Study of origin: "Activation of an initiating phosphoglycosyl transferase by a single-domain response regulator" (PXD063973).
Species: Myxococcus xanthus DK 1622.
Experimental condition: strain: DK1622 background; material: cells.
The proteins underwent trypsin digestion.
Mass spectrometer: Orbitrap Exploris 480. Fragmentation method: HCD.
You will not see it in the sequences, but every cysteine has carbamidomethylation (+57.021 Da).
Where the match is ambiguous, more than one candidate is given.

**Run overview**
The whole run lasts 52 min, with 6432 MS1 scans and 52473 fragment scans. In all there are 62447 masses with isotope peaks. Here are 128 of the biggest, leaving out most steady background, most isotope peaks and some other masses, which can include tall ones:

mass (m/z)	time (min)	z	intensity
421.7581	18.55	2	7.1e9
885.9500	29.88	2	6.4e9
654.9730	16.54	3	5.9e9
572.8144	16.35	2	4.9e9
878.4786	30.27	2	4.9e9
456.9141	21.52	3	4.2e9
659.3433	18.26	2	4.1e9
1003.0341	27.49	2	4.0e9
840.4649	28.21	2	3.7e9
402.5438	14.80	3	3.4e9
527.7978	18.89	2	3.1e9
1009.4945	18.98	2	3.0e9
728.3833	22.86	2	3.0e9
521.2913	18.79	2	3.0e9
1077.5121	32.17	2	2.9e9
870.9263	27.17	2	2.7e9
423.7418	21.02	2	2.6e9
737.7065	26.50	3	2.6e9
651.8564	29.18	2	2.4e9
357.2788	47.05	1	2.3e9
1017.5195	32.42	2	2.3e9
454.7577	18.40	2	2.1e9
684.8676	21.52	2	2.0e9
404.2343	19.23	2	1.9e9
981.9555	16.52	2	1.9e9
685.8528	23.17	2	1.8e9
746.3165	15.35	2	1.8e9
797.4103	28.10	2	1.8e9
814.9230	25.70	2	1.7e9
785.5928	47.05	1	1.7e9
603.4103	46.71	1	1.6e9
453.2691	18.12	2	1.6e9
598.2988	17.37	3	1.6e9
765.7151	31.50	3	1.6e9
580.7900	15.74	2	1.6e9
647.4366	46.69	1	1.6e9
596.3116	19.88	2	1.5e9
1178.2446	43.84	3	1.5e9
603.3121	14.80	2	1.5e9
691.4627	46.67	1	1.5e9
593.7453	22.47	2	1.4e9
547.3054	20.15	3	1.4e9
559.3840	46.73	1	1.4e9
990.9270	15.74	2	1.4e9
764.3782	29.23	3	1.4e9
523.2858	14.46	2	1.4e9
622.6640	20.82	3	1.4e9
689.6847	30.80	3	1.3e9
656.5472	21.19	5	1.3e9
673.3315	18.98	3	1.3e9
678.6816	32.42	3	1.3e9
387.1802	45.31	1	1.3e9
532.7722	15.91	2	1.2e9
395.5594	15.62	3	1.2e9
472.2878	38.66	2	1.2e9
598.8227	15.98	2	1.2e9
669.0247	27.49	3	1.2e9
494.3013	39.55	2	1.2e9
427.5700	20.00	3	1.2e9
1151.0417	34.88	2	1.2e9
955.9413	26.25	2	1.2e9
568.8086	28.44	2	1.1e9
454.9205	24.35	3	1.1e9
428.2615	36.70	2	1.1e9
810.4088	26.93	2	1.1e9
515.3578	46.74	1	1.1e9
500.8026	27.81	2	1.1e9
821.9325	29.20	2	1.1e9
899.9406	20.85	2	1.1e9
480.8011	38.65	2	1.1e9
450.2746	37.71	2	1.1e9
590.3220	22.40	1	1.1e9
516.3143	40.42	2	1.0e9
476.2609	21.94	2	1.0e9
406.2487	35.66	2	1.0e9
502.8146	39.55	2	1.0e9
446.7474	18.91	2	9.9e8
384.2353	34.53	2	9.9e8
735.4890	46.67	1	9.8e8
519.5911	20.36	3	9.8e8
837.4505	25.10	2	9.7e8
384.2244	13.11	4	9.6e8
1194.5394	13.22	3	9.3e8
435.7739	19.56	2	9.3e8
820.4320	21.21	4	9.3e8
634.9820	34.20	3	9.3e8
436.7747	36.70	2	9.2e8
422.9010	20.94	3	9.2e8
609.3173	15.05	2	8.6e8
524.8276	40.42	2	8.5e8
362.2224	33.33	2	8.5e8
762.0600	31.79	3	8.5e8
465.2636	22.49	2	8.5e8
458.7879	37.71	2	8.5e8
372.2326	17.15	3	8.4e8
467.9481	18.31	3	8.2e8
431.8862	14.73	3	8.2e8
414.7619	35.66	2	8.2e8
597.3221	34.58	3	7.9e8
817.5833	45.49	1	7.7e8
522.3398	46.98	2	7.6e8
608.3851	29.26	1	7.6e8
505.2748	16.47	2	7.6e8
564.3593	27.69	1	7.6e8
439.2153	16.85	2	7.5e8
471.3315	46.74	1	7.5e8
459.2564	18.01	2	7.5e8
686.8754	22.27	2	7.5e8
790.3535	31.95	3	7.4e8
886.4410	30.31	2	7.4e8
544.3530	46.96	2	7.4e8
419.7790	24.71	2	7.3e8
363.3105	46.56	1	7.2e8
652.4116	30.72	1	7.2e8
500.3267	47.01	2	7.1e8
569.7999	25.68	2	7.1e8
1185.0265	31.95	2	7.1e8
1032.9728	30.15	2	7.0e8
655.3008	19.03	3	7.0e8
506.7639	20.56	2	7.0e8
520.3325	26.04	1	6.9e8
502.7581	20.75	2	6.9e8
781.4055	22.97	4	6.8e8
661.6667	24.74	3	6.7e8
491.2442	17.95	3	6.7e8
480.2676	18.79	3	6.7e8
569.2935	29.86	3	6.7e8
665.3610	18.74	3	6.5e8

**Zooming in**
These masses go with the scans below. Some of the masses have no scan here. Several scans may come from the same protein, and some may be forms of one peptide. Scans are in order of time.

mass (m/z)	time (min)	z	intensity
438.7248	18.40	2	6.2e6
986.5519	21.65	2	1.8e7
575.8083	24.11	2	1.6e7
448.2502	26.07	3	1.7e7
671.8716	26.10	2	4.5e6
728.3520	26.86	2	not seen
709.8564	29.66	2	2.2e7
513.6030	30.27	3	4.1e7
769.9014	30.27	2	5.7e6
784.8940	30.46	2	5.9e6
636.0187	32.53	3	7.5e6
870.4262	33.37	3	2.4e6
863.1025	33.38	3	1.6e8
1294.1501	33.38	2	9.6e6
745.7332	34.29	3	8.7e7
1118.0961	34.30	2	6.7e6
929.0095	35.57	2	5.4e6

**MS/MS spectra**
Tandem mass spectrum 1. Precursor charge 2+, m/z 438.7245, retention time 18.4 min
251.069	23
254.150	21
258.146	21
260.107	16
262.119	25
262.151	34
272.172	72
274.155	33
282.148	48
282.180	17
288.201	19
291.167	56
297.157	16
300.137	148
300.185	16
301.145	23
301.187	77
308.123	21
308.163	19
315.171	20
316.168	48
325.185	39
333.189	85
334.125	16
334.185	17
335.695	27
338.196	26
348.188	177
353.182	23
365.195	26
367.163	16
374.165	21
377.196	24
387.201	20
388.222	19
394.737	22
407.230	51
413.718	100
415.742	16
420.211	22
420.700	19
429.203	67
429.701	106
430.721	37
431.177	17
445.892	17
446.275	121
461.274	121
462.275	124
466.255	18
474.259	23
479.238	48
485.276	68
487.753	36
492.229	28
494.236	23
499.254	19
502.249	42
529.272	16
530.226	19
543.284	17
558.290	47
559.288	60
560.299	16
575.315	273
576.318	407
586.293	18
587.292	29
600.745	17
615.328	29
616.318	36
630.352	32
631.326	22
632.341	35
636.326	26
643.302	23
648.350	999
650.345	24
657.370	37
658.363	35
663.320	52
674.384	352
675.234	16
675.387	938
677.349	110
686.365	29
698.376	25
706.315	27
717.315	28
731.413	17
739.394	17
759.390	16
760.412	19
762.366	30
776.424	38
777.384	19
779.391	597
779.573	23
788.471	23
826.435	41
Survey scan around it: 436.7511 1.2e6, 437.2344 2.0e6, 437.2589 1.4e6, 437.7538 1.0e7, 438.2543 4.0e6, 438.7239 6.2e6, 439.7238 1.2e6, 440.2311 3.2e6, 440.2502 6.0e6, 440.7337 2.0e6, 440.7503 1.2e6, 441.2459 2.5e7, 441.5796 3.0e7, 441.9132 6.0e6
Peptide: PMAMLASR, 0.99
Peaks accounted for:
* 262.151 = y2
* 300.137 = b3
* 316.168 = y6-17^2+
* 333.189 = y3
* 334.125 = MAM internal
* 431.177 = b4
* 446.275 = y4
* 631.326 = y6-17
* 648.350 = y6
* 762.366 = y7-17
* 779.391 = y7

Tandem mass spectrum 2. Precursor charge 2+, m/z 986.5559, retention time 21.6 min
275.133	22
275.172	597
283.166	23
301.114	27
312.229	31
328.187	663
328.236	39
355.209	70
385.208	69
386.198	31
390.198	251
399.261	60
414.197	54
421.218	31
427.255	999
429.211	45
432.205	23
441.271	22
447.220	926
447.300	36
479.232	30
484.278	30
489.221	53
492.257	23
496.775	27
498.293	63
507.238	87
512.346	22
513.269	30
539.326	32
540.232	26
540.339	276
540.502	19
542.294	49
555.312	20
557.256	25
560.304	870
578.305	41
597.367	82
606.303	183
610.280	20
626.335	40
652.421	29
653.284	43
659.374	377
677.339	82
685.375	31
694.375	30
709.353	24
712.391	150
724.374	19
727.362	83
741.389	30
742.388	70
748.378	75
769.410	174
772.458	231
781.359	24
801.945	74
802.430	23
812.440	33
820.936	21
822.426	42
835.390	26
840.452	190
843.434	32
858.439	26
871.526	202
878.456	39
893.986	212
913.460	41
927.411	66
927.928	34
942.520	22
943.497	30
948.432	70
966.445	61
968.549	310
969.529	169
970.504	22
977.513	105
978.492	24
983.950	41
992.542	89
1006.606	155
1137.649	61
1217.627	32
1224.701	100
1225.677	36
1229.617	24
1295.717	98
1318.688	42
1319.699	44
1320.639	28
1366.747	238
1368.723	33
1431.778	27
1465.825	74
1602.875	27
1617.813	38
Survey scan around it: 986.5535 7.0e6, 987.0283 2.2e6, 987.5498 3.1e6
Peptide: none found

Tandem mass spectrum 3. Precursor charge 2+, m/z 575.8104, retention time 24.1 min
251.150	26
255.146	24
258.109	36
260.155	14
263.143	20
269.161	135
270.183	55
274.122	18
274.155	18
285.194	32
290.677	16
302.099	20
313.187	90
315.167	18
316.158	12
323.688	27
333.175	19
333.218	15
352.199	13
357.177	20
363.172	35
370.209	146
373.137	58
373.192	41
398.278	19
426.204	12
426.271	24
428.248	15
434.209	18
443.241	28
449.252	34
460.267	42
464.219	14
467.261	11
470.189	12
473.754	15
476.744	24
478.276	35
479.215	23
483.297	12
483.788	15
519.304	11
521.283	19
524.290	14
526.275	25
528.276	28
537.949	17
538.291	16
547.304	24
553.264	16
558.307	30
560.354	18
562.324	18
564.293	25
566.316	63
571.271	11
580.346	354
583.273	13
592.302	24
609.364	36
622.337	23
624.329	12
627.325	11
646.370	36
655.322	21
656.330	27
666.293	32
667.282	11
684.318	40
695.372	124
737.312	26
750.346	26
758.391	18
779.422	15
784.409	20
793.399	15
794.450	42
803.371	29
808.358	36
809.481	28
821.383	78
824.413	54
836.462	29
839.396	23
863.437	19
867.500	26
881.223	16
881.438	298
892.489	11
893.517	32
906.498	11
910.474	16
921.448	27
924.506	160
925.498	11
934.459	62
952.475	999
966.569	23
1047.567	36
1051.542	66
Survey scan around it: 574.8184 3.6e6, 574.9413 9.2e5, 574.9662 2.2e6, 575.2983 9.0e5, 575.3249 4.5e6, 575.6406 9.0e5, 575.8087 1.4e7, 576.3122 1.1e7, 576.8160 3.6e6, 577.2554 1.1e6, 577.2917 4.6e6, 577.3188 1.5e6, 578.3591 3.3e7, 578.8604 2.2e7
Peptide: VVAGEDPITHL, 0.99
Peaks accounted for:
* 251.150 = y2-18
* 258.109 = AGE internal
* 269.161 = y2
* 270.183 = b3
* 290.677 = y5^2+
* 302.099 = GED internal
* 352.199 = y3-18
* 357.177 = VAGE internal
* 370.209 = y3
* 373.137 = AGED internal
* 449.252 = PITH internal
* 476.744 = y9^2+
* 483.297 = y4
* 526.275 = y10^2+
* 553.264 = b6-18
* 571.271 = b6
* 580.346 = y5
* 695.372 = y6
* 824.413 = y7
* 881.438 = y8
* 934.459 = y9-18
* 952.475 = y9
* 1051.542 = y10

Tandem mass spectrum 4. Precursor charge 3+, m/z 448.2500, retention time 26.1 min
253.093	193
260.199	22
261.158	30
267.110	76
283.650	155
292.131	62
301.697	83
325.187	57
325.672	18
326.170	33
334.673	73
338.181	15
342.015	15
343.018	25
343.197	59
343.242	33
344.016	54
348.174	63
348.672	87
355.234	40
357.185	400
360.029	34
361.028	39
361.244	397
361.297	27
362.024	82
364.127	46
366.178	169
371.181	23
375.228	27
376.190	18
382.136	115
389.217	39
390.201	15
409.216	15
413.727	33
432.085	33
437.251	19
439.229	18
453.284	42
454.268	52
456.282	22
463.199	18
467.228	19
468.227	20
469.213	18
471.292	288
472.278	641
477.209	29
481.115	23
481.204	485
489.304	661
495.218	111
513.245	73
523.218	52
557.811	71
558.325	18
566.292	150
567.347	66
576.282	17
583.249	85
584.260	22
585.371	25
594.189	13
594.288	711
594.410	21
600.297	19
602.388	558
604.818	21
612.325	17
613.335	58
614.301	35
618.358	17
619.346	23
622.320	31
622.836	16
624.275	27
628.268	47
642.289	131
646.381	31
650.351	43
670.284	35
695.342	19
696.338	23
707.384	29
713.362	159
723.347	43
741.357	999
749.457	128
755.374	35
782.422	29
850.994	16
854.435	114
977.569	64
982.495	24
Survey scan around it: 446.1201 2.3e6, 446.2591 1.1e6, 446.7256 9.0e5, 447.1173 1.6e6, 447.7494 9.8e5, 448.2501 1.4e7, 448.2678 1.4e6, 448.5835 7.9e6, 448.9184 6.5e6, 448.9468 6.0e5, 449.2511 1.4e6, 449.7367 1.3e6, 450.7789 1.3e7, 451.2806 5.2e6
Peptide: VEHDLFIQLTK, 0.99
Peaks accounted for:
* 253.093 = HD internal
* 261.158 = LF internal
* 267.110 = EH internal
* 301.697 = y5^2+
* 325.187 = QLT-18 internal
* 338.181 = a3
* 343.197 = QLT internal
* 355.234 = IQL internal
* 361.244 = y3
* 364.127 = EHD-18 internal
* 366.178 = b3
* 371.181 = b6^2+
* 375.228 = y6^2+
* 382.136 = EHD internal
* 389.217 = FIQ internal
* 456.282 = IQLT internal
* 471.292 = y4-18
* 472.278 = y4-17
* 481.204 = b4
* 489.304 = y4
* 495.218 = EHDL internal
* 513.245 = HDLF internal
* 557.811 = y9^2+
* 566.292 = a5
* 576.282 = b5-18
* 594.288 = b5
* 602.388 = y5
* 613.335 = y10-18^2+
* 713.362 = a6
* 723.347 = b6-18
* 741.357 = b6
* 749.457 = y6
* 854.435 = b7
* 977.569 = y8
* 982.495 = b8

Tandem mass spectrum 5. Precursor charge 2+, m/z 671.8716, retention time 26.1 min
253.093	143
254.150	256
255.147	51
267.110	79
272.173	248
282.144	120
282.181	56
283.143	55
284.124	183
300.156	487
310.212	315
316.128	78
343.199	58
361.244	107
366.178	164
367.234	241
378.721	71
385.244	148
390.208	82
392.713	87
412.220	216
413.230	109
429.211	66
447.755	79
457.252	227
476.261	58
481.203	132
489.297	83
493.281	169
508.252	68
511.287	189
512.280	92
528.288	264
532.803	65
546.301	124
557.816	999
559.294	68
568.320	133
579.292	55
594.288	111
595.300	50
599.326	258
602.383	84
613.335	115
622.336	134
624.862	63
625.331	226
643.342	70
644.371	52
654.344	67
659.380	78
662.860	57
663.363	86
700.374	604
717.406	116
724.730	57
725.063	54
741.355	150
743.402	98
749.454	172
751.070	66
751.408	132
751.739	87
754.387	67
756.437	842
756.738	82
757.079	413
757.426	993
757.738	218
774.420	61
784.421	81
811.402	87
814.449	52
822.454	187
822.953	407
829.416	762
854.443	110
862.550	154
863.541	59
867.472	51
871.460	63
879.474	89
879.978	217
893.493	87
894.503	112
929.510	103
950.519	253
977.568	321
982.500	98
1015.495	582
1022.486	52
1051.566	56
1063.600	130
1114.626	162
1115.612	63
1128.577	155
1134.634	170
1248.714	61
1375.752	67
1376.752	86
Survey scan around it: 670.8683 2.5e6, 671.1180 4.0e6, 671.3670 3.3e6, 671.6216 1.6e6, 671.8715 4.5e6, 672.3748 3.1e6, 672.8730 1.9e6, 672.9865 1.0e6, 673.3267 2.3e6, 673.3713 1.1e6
Same neutral mass as scan 4, at another charge and at about the same time. Recurring here: scan 4's b7, b8, y3, y4, y5, y6, y8 and y9^2+.
Peptide: VEHDLFIQLTK, 0.99
Peaks accounted for:
* 361.244 = y3
* 366.178 = b3
* 481.203 = b4
* 489.297 = y4
* 557.816 = y9^2+
* 594.288 = b5
* 602.383 = y5
* 613.335 = y10-18^2+
* 622.336 = y10^2+
* 662.860 = precursor-18^2+
* 663.363 = precursor-17^2+
* 741.355 = b6
* 749.454 = y6
* 854.443 = b7
* 977.568 = y8
* 982.500 = b8
* 1114.626 = y9

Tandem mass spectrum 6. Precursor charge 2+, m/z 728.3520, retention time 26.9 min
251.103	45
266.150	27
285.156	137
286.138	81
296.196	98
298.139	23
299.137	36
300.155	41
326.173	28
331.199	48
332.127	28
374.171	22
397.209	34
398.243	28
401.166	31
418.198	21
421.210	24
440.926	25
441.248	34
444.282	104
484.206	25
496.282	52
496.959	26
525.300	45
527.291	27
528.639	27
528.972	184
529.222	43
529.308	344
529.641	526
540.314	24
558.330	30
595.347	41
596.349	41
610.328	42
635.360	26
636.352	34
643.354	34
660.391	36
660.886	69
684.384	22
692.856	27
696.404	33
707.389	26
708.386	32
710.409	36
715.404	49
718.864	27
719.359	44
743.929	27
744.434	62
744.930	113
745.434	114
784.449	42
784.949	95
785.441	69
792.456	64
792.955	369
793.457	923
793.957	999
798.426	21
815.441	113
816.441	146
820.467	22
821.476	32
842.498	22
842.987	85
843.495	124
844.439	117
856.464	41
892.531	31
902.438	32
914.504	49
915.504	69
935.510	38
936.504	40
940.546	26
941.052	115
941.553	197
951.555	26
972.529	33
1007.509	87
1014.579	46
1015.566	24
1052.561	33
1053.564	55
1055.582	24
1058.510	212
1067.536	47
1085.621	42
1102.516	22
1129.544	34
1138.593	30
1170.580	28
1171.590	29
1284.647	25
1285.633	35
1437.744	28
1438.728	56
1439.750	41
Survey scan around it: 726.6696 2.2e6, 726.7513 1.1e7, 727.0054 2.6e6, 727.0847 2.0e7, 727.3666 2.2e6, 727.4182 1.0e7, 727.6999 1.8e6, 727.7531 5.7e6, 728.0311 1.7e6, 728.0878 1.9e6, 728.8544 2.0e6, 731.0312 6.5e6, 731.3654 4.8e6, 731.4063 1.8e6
Peptide: GLDYYGDDLPLSK, 0.30
Peaks accounted for:
* 286.138 = b3
* 444.282 = y4
* 719.359 = precursor-18^2+
* 844.439 = y8
* 1007.509 = y9
* 1170.580 = y10
* 1171.590 = y10 13C

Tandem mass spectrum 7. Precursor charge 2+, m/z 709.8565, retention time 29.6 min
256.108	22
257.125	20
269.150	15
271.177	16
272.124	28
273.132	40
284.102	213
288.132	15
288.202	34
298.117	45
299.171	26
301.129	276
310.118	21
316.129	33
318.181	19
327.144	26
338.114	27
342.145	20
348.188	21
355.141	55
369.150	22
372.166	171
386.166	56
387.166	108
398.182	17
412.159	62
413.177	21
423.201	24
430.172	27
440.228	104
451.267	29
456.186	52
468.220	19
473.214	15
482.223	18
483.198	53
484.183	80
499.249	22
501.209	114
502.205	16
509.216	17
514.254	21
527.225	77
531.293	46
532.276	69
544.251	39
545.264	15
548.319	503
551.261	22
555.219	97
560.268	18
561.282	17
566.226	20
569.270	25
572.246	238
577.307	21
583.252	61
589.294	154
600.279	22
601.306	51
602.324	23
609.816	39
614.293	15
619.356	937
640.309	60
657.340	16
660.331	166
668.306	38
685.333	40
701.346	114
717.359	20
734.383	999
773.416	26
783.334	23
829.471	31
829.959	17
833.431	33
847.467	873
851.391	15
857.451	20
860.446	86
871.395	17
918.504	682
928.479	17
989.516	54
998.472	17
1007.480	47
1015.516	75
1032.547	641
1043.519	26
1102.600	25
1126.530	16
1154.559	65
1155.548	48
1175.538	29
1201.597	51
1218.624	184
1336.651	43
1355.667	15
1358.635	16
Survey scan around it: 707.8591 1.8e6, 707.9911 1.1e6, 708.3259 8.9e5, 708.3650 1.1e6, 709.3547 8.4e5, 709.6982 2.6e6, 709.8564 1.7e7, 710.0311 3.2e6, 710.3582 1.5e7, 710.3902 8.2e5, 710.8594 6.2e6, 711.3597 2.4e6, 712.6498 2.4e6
Peptide: AEWNALDAPYLR, 0.99
Peaks accounted for:
* 271.177 = y2-17
* 273.132 = WN-28 internal
* 288.132 = EW-28 internal
* 288.202 = y2
* 298.117 = EW-18 internal
* 299.171 = NAL internal
* 301.129 = WN internal
* 316.129 = EW internal
* 372.166 = WNA internal
* 387.166 = b3
* 412.159 = EWN-18 internal
* 430.172 = EWN internal
* 451.267 = y3
* 473.214 = a4
* 483.198 = b4-18
* 484.183 = b4-17
* 501.209 = b4
* 531.293 = y4-17
* 544.251 = a5
* 548.319 = y4
* 555.219 = b5-17
* 572.246 = b5
* 601.306 = y10-17^2+
* 602.324 = y5-17
* 609.816 = y10^2+
* 619.356 = y5
* 668.306 = b6-17
* 685.333 = b6
* 701.346 = precursor-17^2+
* 717.359 = y6-17
* 734.383 = y6
* 783.334 = b7-17
* 847.467 = y7
* 871.395 = b8
* 918.504 = y8
* 1015.516 = y9-17
* 1032.547 = y9
* 1201.597 = y10-17
* 1218.624 = y10
Probable second peptide in the scan: GVDLEVHAGEFISIAGPSGSGK/3 at m/z 709.69, with b3 272.124, y4 348.188, b5 514.254, y6 532.276, y7 589.294, y8 660.331, y9 773.416, y10 860.446, b10 1007.480

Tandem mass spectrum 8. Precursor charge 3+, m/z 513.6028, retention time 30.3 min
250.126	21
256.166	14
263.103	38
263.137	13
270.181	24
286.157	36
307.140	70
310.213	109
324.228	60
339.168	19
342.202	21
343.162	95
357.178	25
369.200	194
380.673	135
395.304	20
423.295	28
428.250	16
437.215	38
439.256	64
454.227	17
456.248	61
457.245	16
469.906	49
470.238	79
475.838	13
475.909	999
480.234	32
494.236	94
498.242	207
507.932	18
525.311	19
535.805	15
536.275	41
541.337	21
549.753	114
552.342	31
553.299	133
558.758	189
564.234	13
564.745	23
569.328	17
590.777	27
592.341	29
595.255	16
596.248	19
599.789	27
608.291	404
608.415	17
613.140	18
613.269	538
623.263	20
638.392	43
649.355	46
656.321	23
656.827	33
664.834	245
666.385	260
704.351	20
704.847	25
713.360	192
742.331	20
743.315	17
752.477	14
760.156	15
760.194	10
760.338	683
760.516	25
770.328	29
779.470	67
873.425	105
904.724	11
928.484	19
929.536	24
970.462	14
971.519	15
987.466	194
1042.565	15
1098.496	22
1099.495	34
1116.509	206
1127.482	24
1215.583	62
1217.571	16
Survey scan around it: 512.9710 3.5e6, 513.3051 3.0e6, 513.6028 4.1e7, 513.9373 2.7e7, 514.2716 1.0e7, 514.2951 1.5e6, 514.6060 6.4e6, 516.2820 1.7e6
Peptide: LPLVENIFDEHGR, 0.99
Peaks accounted for:
* 263.103 = FD internal
* 307.140 = y5^2+
* 310.213 = PLV internal
* 324.228 = b3
* 339.168 = ENI-18 internal
* 342.202 = LVE internal
* 343.162 = VEN internal
* 357.178 = ENI internal
* 369.200 = y3
* 380.673 = y6^2+
* 395.304 = a4
* 423.295 = b4
* 437.215 = y7^2+
* 439.256 = PLVE internal
* 456.248 = LVEN internal
* 475.909 = y12^3+
* 480.234 = y4-18
* 494.236 = y8^2+
* 498.242 = y4
* 507.932 = precursor-17^3+
* 549.753 = y9-18^2+
* 552.342 = b5
* 553.299 = PLVEN internal
* 558.758 = y9^2+
* 595.255 = y5-18
* 596.248 = y5-17
* 608.291 = y10^2+
* 613.269 = y5
* 638.392 = a6
* 649.355 = b6-17
* 656.321 = y11-17^2+
* 656.827 = y11-17^2+ 13C
* 664.834 = y11^2+
* 666.385 = b6
* 704.351 = y12-18^2+
* 704.847 = y12-17^2+
* 713.360 = y12^2+
* 742.331 = y6-18
* 743.315 = y6-17
* 760.338 = y6
* 779.470 = b7
* 873.425 = y7
* 987.466 = y8
* 1098.496 = y9-18
* 1116.509 = y9
* 1215.583 = y10

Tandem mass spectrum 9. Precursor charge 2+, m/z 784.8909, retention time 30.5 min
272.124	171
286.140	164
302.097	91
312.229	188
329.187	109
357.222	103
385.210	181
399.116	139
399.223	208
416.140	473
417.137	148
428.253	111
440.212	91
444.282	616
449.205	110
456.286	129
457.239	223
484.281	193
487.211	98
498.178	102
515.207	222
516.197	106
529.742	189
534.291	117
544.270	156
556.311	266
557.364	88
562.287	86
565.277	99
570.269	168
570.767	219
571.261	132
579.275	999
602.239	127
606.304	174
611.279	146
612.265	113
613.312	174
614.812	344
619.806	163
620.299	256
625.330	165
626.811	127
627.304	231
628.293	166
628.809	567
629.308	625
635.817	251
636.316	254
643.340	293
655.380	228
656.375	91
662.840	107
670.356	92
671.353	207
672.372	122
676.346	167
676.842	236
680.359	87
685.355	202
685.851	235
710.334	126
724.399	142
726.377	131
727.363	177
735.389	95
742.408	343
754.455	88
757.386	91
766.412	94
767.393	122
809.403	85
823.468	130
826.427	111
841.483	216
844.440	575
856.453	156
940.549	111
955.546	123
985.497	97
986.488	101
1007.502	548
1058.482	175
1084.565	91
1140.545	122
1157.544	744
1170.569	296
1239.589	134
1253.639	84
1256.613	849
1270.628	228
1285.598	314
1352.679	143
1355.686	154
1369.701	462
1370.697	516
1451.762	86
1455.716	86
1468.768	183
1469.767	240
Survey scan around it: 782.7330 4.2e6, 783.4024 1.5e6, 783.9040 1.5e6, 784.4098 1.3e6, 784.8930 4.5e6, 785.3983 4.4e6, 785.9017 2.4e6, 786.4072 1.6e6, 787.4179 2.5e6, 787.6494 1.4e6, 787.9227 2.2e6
Peptide: LGLDYYGDDLPLSK, 0.90
Peaks accounted for:
* 385.210 = y7-18^2+
* 399.223 = b4
* 444.282 = y4
* 534.291 = a5
* 557.364 = y5
* 562.287 = b5
* 826.427 = y8-18
* 844.440 = y8
* 1007.502 = y9
* 1170.569 = y10
* 1285.598 = y11

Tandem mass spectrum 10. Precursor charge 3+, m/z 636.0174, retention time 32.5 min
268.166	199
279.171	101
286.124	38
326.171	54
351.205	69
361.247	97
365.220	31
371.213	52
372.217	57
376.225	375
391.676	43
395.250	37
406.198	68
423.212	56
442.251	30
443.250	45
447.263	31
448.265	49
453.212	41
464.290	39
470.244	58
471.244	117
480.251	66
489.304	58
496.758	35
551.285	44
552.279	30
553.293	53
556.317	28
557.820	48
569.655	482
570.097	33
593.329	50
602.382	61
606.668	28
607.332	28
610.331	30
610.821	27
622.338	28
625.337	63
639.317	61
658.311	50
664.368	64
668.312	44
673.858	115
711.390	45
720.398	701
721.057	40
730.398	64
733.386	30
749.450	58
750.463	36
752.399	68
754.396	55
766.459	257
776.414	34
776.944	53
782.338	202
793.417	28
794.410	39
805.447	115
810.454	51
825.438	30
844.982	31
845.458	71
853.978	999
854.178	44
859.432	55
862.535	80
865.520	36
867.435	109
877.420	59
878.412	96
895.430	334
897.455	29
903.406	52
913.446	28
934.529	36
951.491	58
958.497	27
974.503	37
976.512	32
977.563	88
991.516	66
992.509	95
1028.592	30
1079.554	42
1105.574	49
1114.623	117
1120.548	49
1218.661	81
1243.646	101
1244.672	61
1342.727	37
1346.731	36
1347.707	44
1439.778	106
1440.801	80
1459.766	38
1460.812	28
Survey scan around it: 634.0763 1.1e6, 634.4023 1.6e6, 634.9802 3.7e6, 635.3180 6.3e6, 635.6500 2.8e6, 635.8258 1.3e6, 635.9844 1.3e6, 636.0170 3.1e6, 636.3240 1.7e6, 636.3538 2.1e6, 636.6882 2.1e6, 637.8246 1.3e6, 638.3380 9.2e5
Compared with scan 5, the neutral mass is about 563.30 Da heavier. The peaks in common include scan 5's y3, y4, y5, y6, y8, y9, y9^2+ and y10^2+.
Peptide: AQPGLPVEHDLFIQLTK, 0.99
Peaks accounted for:
* 268.166 = PGL internal
* 326.171 = PVE internal
* 361.247 = y3
* 365.220 = PGLP internal
* 489.304 = y4
* 557.820 = y9^2+
* 569.655 = y15^3+
* 593.329 = PGLPVE internal
* 602.382 = y5
* 622.338 = y10^2+
* 711.390 = y12-18^2+
* 720.398 = y12^2+
* 749.450 = y6
* 776.944 = y13^2+
* 805.447 = y14^2+
* 844.982 = y15-18^2+
* 845.458 = y15-17^2+
* 853.978 = y15^2+
* 862.535 = y7
* 977.563 = y8
* 1114.623 = y9
* 1243.646 = y10
* 1342.727 = y11
* 1439.778 = y12

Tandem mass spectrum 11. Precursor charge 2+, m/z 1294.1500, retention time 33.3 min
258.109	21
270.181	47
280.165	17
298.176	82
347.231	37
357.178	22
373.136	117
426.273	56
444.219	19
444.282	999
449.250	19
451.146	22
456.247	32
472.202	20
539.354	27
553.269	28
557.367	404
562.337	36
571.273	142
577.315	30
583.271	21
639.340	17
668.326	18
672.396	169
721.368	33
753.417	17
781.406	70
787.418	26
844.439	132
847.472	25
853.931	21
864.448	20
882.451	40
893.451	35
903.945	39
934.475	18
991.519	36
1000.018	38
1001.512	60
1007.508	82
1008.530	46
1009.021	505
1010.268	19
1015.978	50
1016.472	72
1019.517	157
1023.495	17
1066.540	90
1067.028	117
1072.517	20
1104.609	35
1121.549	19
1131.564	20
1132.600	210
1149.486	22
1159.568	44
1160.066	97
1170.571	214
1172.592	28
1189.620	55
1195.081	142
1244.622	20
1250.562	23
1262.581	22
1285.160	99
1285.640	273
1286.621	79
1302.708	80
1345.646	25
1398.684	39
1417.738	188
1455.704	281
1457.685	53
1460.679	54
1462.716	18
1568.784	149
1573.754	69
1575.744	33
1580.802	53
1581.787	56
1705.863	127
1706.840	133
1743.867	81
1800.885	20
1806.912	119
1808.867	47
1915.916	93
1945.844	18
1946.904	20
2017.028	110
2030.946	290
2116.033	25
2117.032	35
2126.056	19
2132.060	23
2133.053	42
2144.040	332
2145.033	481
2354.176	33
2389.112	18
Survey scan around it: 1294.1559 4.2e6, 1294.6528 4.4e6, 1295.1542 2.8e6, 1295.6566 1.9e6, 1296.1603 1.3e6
Against scan 9, the neutral mass is about 1018.52 Da heavier. Recurring here: that scan's y4, y5, y8, y9 and y10. Shifted by that mass: scan 9's b4 to 1417.738 (b14 here), b5 to 1580.802 (b15 here).
Peptide: VVAGEDPITHLGLDYYGDDLPLSK, 0.99
Peaks accounted for:
* 258.109 = AGE internal
* 270.181 = b3
* 280.165 = PLS-18 internal
* 298.176 = PLS internal
* 347.231 = y3
* 357.178 = VAGE internal
* 373.136 = AGED internal
* 426.273 = y4-18
* 444.282 = y4
* 449.250 = PITH internal
* 451.146 = YGDD internal
* 456.247 = b5
* 539.354 = y5-18
* 553.269 = b6-18
* 557.367 = y5
* 562.337 = PITHL internal
* 571.273 = b6
* 668.326 = b7
* 672.396 = y6
* 753.417 = a8
* 781.406 = b8
* 787.418 = y7
* 844.439 = y8
* 864.448 = b9-18
* 882.451 = b9
* 903.945 = y16^2+
* 991.519 = a10
* 1000.018 = y18-18^2+
* 1001.512 = b10-18
* 1007.508 = y9
* 1009.021 = y18^2+
* 1015.978 = b19^2+
* 1016.472 = b19^2+ 13C
* 1019.517 = b10
* 1066.540 = y19^2+
* 1072.517 = b20^2+
* 1104.609 = a11
* 1132.600 = b11
* 1159.568 = y21^2+
* 1160.066 = y21^2+ 13C
* 1170.571 = y10
* 1189.620 = b12
* 1195.081 = y22^2+
* 1244.622 = y23^2+
* 1285.160 = precursor-18^2+
* 1285.640 = precursor-17^2+
* 1302.708 = b13
* 1398.684 = y12
* 1417.738 = b14
* 1455.704 = y13
* 1568.784 = y14
* 1580.802 = b15
* 1705.863 = y15
* 1743.867 = b16
* 1800.885 = b17
* 1806.912 = y16
* 1915.916 = b18
* 2017.028 = y18
* 2030.946 = b19
* 2116.033 = a20
* 2117.032 = a20 13C
* 2132.060 = y19
* 2133.053 = y19 13C
* 2144.040 = b20
* 2145.033 = b20 13C
* 2354.176 = b22

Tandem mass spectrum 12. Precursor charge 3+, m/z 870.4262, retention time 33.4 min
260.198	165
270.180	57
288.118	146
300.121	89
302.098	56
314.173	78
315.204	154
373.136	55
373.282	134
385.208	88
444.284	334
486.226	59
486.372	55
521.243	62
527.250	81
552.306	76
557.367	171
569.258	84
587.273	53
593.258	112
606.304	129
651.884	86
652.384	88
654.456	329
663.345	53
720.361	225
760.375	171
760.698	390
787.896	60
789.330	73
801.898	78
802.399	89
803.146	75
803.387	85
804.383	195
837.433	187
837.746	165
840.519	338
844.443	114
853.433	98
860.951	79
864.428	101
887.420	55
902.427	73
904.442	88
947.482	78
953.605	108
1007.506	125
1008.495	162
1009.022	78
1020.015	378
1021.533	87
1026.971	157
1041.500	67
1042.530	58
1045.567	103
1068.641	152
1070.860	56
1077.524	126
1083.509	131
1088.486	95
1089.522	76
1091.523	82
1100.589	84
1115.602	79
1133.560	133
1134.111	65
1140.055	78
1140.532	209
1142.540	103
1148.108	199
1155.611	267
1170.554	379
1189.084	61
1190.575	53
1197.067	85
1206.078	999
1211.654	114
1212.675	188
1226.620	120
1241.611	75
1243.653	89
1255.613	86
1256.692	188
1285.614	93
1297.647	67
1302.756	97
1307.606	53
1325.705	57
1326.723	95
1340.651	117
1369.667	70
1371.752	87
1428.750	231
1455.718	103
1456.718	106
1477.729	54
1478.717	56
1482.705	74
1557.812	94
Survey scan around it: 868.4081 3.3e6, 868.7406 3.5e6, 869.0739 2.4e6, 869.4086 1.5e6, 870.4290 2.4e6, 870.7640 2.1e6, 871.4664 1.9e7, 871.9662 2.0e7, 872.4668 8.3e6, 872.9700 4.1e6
Relative to scan 11, the neutral mass is about 21.97 Da heavier. Recurring here: that scan's b3, y4, y5, y8, y9, y10, y13 and y18^2+. Shifted by that mass, divided by the ion's charge: scan 11's b6 to 593.258, b8 to 803.387, b9 to 904.442, b10 to 1041.500, b19^2+ to 1026.971.
Peptide: VVAGEDPITHLGLDYYGDDLPLSK plus a sodium ion in place of a proton (+21.982 Da), site not determined, 0.90
Peaks accounted for:
* 270.180 = b3
* 385.208 = y7-18^2+
* 444.284 = y4
* 521.243 = b10^2+
* 557.367 = y5
* 593.258 = b6
* 606.304 = b12^2+
* 720.361 = b14^2+
* 801.898 = b15^2+
* 802.399 = b15^2+ 13C
* 803.387 = b8
* 804.383 = y22^3+
* 844.443 = y8
* 853.433 = y15^2+
* 864.428 = precursor-18^3+
* 904.442 = b9
* 1007.506 = y9
* 1009.022 = y18^2+
* 1026.971 = b19^2+
* 1041.500 = b10
* 1077.524 = y19^2+
* 1083.509 = b20^2+
* 1170.554 = y10
* 1197.067 = y22-18^2+
* 1206.078 = y22^2+
* 1255.613 = y23^2+
* 1285.614 = y11
* 1455.718 = y13
* 1456.718 = y13 13C

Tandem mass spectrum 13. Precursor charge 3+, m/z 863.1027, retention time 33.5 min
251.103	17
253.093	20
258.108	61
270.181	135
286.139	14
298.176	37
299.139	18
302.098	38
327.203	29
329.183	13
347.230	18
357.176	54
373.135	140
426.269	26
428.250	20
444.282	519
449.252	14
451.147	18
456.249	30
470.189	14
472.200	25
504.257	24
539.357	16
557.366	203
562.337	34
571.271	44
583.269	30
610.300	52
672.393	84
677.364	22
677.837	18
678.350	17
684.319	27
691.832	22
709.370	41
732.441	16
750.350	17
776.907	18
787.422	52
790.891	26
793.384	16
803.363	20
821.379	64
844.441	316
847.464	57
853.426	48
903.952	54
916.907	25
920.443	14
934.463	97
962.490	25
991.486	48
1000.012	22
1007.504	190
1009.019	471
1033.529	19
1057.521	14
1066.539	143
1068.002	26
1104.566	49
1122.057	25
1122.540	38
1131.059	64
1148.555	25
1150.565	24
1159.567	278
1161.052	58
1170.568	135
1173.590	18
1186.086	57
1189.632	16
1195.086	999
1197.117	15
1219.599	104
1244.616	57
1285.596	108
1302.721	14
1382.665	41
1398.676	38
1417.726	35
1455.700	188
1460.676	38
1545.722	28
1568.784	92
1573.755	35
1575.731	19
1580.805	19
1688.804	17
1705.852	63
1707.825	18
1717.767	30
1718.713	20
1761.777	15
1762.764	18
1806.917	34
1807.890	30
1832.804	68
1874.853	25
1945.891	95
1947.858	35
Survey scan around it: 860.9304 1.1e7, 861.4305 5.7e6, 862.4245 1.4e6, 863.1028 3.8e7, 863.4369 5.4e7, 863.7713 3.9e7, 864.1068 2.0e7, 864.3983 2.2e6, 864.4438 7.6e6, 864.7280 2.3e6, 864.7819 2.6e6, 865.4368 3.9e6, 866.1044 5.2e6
The same neutral mass as scan 11, at another charge and at about the same time. Shared peaks include that scan's y14, y15, y16^2+, y18^2+, y19^2+, y21^2+, y22^2+ and y23^2+.
Peptide: VVAGEDPITHLGLDYYGDDLPLSK, 0.99
Peaks accounted for:
* 258.108 = AGE internal
* 270.181 = b3
* 286.139 = GLD internal
* 298.176 = PLS internal
* 302.098 = GED internal
* 327.203 = b4
* 347.230 = y3
* 357.176 = VAGE internal
* 373.135 = AGED internal
* 426.269 = y4-18
* 428.250 = a5
* 444.282 = y4
* 449.252 = PITH internal
* 451.147 = YGDD internal
* 456.249 = b5
* 504.257 = y9^2+
* 539.357 = y5-18
* 557.366 = y5
* 562.337 = PITHL internal
* 571.271 = b6
* 672.393 = y6
* 709.370 = b14^2+
* 787.422 = y7
* 844.441 = y8
* 853.426 = y15^2+
* 903.952 = y16^2+
* 1000.012 = y18-18^2+
* 1007.504 = y9
* 1009.019 = y18^2+
* 1057.521 = y19-18^2+
* 1066.539 = y19^2+
* 1122.057 = y20-18^2+
* 1122.540 = y20-17^2+
* 1131.059 = y20^2+
* 1150.565 = y21-18^2+
* 1159.567 = y21^2+
* 1170.568 = y10
* 1186.086 = y22-18^2+
* 1189.632 = b12
* 1195.086 = y22^2+
* 1244.616 = y23^2+
* 1285.596 = y11
* 1398.676 = y12
* 1417.726 = b14
* 1455.700 = y13
* 1568.784 = y14
* 1580.805 = b15
* 1688.804 = y15-17
* 1705.852 = y15

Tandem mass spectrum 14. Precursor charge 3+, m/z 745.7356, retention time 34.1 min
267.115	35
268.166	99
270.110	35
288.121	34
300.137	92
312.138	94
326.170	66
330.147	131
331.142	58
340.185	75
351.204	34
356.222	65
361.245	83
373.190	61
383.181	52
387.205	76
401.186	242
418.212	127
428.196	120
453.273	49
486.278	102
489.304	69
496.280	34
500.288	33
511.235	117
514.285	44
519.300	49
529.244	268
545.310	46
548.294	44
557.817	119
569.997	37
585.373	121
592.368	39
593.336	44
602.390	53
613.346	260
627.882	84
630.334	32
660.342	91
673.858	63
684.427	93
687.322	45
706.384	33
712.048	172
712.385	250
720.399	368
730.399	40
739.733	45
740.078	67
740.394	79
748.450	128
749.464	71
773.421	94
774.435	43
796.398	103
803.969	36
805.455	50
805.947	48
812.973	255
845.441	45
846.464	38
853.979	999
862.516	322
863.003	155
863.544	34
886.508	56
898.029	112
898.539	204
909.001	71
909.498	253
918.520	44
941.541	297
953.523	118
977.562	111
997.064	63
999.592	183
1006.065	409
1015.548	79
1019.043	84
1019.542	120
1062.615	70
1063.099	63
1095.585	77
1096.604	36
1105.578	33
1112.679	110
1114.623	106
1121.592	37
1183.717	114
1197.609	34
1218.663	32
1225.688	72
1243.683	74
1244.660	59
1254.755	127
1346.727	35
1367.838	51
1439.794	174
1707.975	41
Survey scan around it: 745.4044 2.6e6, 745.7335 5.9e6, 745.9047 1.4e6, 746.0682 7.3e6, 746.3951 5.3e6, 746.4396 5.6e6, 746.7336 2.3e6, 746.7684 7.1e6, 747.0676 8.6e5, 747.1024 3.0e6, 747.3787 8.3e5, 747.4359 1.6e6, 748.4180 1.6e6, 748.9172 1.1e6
Relative to scan 10, the neutral mass is about 329.15 Da heavier. Recurring here: that scan's y6, y8, y9, y9^2+, y12, y12^2+, y14^2+ and y15^2+.
Peptide: TPMAQPGLPVEHDLFIQLTK, 0.99
Peaks accounted for:
* 268.166 = PGL internal
* 300.137 = PMA internal
* 312.138 = b3-18
* 326.170 = PVE internal
* 330.147 = b3
* 331.142 = MAQ internal
* 361.245 = y3
* 373.190 = a4
* 383.181 = b4-18
* 401.186 = b4
* 428.196 = PMAQ internal
* 489.304 = y4
* 511.235 = b5-18
* 529.244 = b5
* 557.817 = y9^2+
* 602.390 = y5
* 687.322 = b13^2+
* 712.048 = y19^3+
* 712.385 = y19^3+ 13C
* 720.399 = y12^2+
* 739.733 = precursor-18^3+
* 749.464 = y6
* 796.398 = b8
* 805.455 = y14^2+
* 853.979 = y15^2+
* 909.001 = y16-18^2+
* 909.498 = y16-17^2+
* 953.523 = y17^2+
* 977.562 = y8
* 1019.043 = y18^2+
* 1019.542 = y18^2+ 13C
* 1096.604 = y9-18
* 1114.623 = y9
* 1243.683 = y10
* 1439.794 = y12
Probable second peptide in the scan: ILESAVEQLAAITGQKPIVTR/3 at m/z 746.43, with b5 514.285, y5 585.373, y9 999.592, y10 1112.679, y11 1183.717, y12 1254.755, y13 1367.838

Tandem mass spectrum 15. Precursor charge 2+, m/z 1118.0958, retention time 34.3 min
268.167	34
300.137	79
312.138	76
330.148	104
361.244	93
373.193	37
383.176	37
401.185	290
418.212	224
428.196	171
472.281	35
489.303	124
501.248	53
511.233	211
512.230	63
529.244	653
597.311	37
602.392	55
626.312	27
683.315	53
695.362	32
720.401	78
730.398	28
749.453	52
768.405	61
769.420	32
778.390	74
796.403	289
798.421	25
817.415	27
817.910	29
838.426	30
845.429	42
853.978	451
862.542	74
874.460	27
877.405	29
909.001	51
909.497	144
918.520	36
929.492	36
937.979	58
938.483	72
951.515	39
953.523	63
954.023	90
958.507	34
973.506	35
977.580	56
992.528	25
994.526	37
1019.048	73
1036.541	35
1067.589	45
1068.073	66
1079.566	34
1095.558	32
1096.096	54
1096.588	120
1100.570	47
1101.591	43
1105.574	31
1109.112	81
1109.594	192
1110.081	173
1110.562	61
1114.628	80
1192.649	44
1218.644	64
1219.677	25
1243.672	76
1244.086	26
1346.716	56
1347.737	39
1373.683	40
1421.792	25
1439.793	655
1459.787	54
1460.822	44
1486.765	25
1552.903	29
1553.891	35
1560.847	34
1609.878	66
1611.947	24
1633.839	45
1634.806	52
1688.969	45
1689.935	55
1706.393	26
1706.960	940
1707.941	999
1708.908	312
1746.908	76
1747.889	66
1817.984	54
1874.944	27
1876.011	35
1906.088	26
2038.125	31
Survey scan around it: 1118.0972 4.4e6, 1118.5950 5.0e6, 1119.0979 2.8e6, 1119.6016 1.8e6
The same neutral mass as scan 14, at another charge and at about the same time. The peaks in common include scan 14's y8, y9, y10, y12, y12^2+, y15^2+, y17^2+ and y18^2+.
Peptide: TPMAQPGLPVEHDLFIQLTK, 0.99
Peaks accounted for:
* 268.167 = PGL internal
* 300.137 = PMA internal
* 312.138 = b3-18
* 330.148 = b3
* 361.244 = y3
* 373.193 = a4
* 383.176 = b4-18
* 401.185 = b4
* 428.196 = PMAQ internal
* 472.281 = y4-17
* 489.303 = y4
* 501.248 = a5
* 511.233 = b5-18
* 529.244 = b5
* 602.392 = y5
* 683.315 = b7
* 720.401 = y12^2+
* 749.453 = y6
* 768.405 = a8
* 778.390 = b8-18
* 796.403 = b8
* 817.415 = b15^2+
* 817.910 = b15^2+ 13C
* 853.978 = y15^2+
* 862.542 = y7
* 909.001 = y16-18^2+
* 909.497 = y16-17^2+
* 937.979 = b17^2+
* 938.483 = b17^2+ 13C
* 953.523 = y17^2+
* 954.023 = y17^2+ 13C
* 977.580 = y8
* 992.528 = b10
* 994.526 = b18^2+
* 1019.048 = y18^2+
* 1036.541 = b19-17^2+
* 1067.589 = y19^2+
* 1109.112 = precursor-18^2+
* 1109.594 = precursor-17^2+
* 1114.628 = y9
* 1243.672 = y10
* 1421.792 = y12-18
* 1439.793 = y12
* 1486.765 = b14
* 1552.903 = y13
* 1609.878 = y14
* 1688.969 = y15-18
* 1689.935 = y15-17
* 1706.960 = y15
* 1746.908 = b16
* 1817.984 = y16-17
* 1874.944 = b17

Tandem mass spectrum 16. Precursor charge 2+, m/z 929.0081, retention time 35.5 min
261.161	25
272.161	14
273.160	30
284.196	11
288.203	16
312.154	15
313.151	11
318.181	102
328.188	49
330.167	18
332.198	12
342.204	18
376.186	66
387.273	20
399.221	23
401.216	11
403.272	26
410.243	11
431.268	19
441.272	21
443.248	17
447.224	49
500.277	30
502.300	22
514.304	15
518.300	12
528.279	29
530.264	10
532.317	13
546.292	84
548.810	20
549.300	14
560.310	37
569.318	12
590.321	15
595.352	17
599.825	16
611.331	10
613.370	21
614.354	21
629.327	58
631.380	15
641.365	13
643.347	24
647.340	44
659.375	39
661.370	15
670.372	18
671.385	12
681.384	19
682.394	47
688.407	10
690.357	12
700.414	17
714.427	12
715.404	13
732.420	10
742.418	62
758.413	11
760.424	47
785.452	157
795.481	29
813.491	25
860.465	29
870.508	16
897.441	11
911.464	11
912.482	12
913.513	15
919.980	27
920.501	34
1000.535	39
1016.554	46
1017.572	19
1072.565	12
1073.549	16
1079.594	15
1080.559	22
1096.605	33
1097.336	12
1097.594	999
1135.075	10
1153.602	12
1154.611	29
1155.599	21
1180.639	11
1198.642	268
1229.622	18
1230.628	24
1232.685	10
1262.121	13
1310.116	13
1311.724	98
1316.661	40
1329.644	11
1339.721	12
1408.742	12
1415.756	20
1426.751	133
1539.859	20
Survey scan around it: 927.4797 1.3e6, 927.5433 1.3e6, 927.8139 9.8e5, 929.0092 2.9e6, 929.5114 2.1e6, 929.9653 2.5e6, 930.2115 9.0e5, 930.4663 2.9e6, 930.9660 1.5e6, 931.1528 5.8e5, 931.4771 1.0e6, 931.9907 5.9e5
Peptide: no peptide assigned

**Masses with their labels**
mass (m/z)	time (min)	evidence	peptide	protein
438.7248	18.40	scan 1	PMAMLASR	Iron-containing redox enzyme family protein (Q1CZS9)
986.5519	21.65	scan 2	not assigned	-
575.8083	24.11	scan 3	VVAGEDPITHL	Myo-inositol-1-phosphate synthase (Q1DF51)
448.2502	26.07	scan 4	VEHDLFIQLTK	Myo-inositol-1-phosphate synthase (Q1DF51)
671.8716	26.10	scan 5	VEHDLFIQLTK	Myo-inositol-1-phosphate synthase (Q1DF51)
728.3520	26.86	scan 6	GLDYYGDDLPLSK (only a guess)	Myo-inositol-1-phosphate synthase (Q1DF51), if the peptide is right
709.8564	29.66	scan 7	AEWNALDAPYLR	Iron-containing redox enzyme family protein (Q1CZS9)
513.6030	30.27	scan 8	LPLVENIFDEHGR	Iron-containing redox enzyme family protein (Q1CZS9)
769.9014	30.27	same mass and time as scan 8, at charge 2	LPLVENIFDEHGR	Iron-containing redox enzyme family protein (Q1CZS9)
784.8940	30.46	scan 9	LGLDYYGDDLPLSK	Myo-inositol-1-phosphate synthase (Q1DF51)
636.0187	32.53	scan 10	AQPGLPVEHDLFIQLTK	Myo-inositol-1-phosphate synthase (Q1DF51)
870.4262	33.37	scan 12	VVAGEDPITHLGLDYYGDDLPLSK, carrying a sodium ion in place of a proton (+21.982 Da) at an undetermined site	Myo-inositol-1-phosphate synthase (Q1DF51)
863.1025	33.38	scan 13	VVAGEDPITHLGLDYYGDDLPLSK	Myo-inositol-1-phosphate synthase (Q1DF51)
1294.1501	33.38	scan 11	VVAGEDPITHLGLDYYGDDLPLSK	Myo-inositol-1-phosphate synthase (Q1DF51)
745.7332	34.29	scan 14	TPMAQPGLPVEHDLFIQLTK	Myo-inositol-1-phosphate synthase (Q1DF51)
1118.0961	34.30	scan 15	TPMAQPGLPVEHDLFIQLTK	Myo-inositol-1-phosphate synthase (Q1DF51)
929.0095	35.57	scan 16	not assigned	-

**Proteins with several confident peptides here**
- Scans 1, 7 and 8: 3 peptides of Iron-containing redox enzyme family protein (MXAN_5957, Q1CZS9). These scans cover residues 21-32, 61-68 and 76-88 of its 235 residues.
- Scans 3, 4, 5, 9, 10, 11, 12, 13, 14 and 15: 6 peptides of Myo-inositol-1-phosphate synthase (MXAN_0452, Q1DF51). These scans cover residues 395-414 and 421-444 of its 444 residues. Scan 6 may belong here too.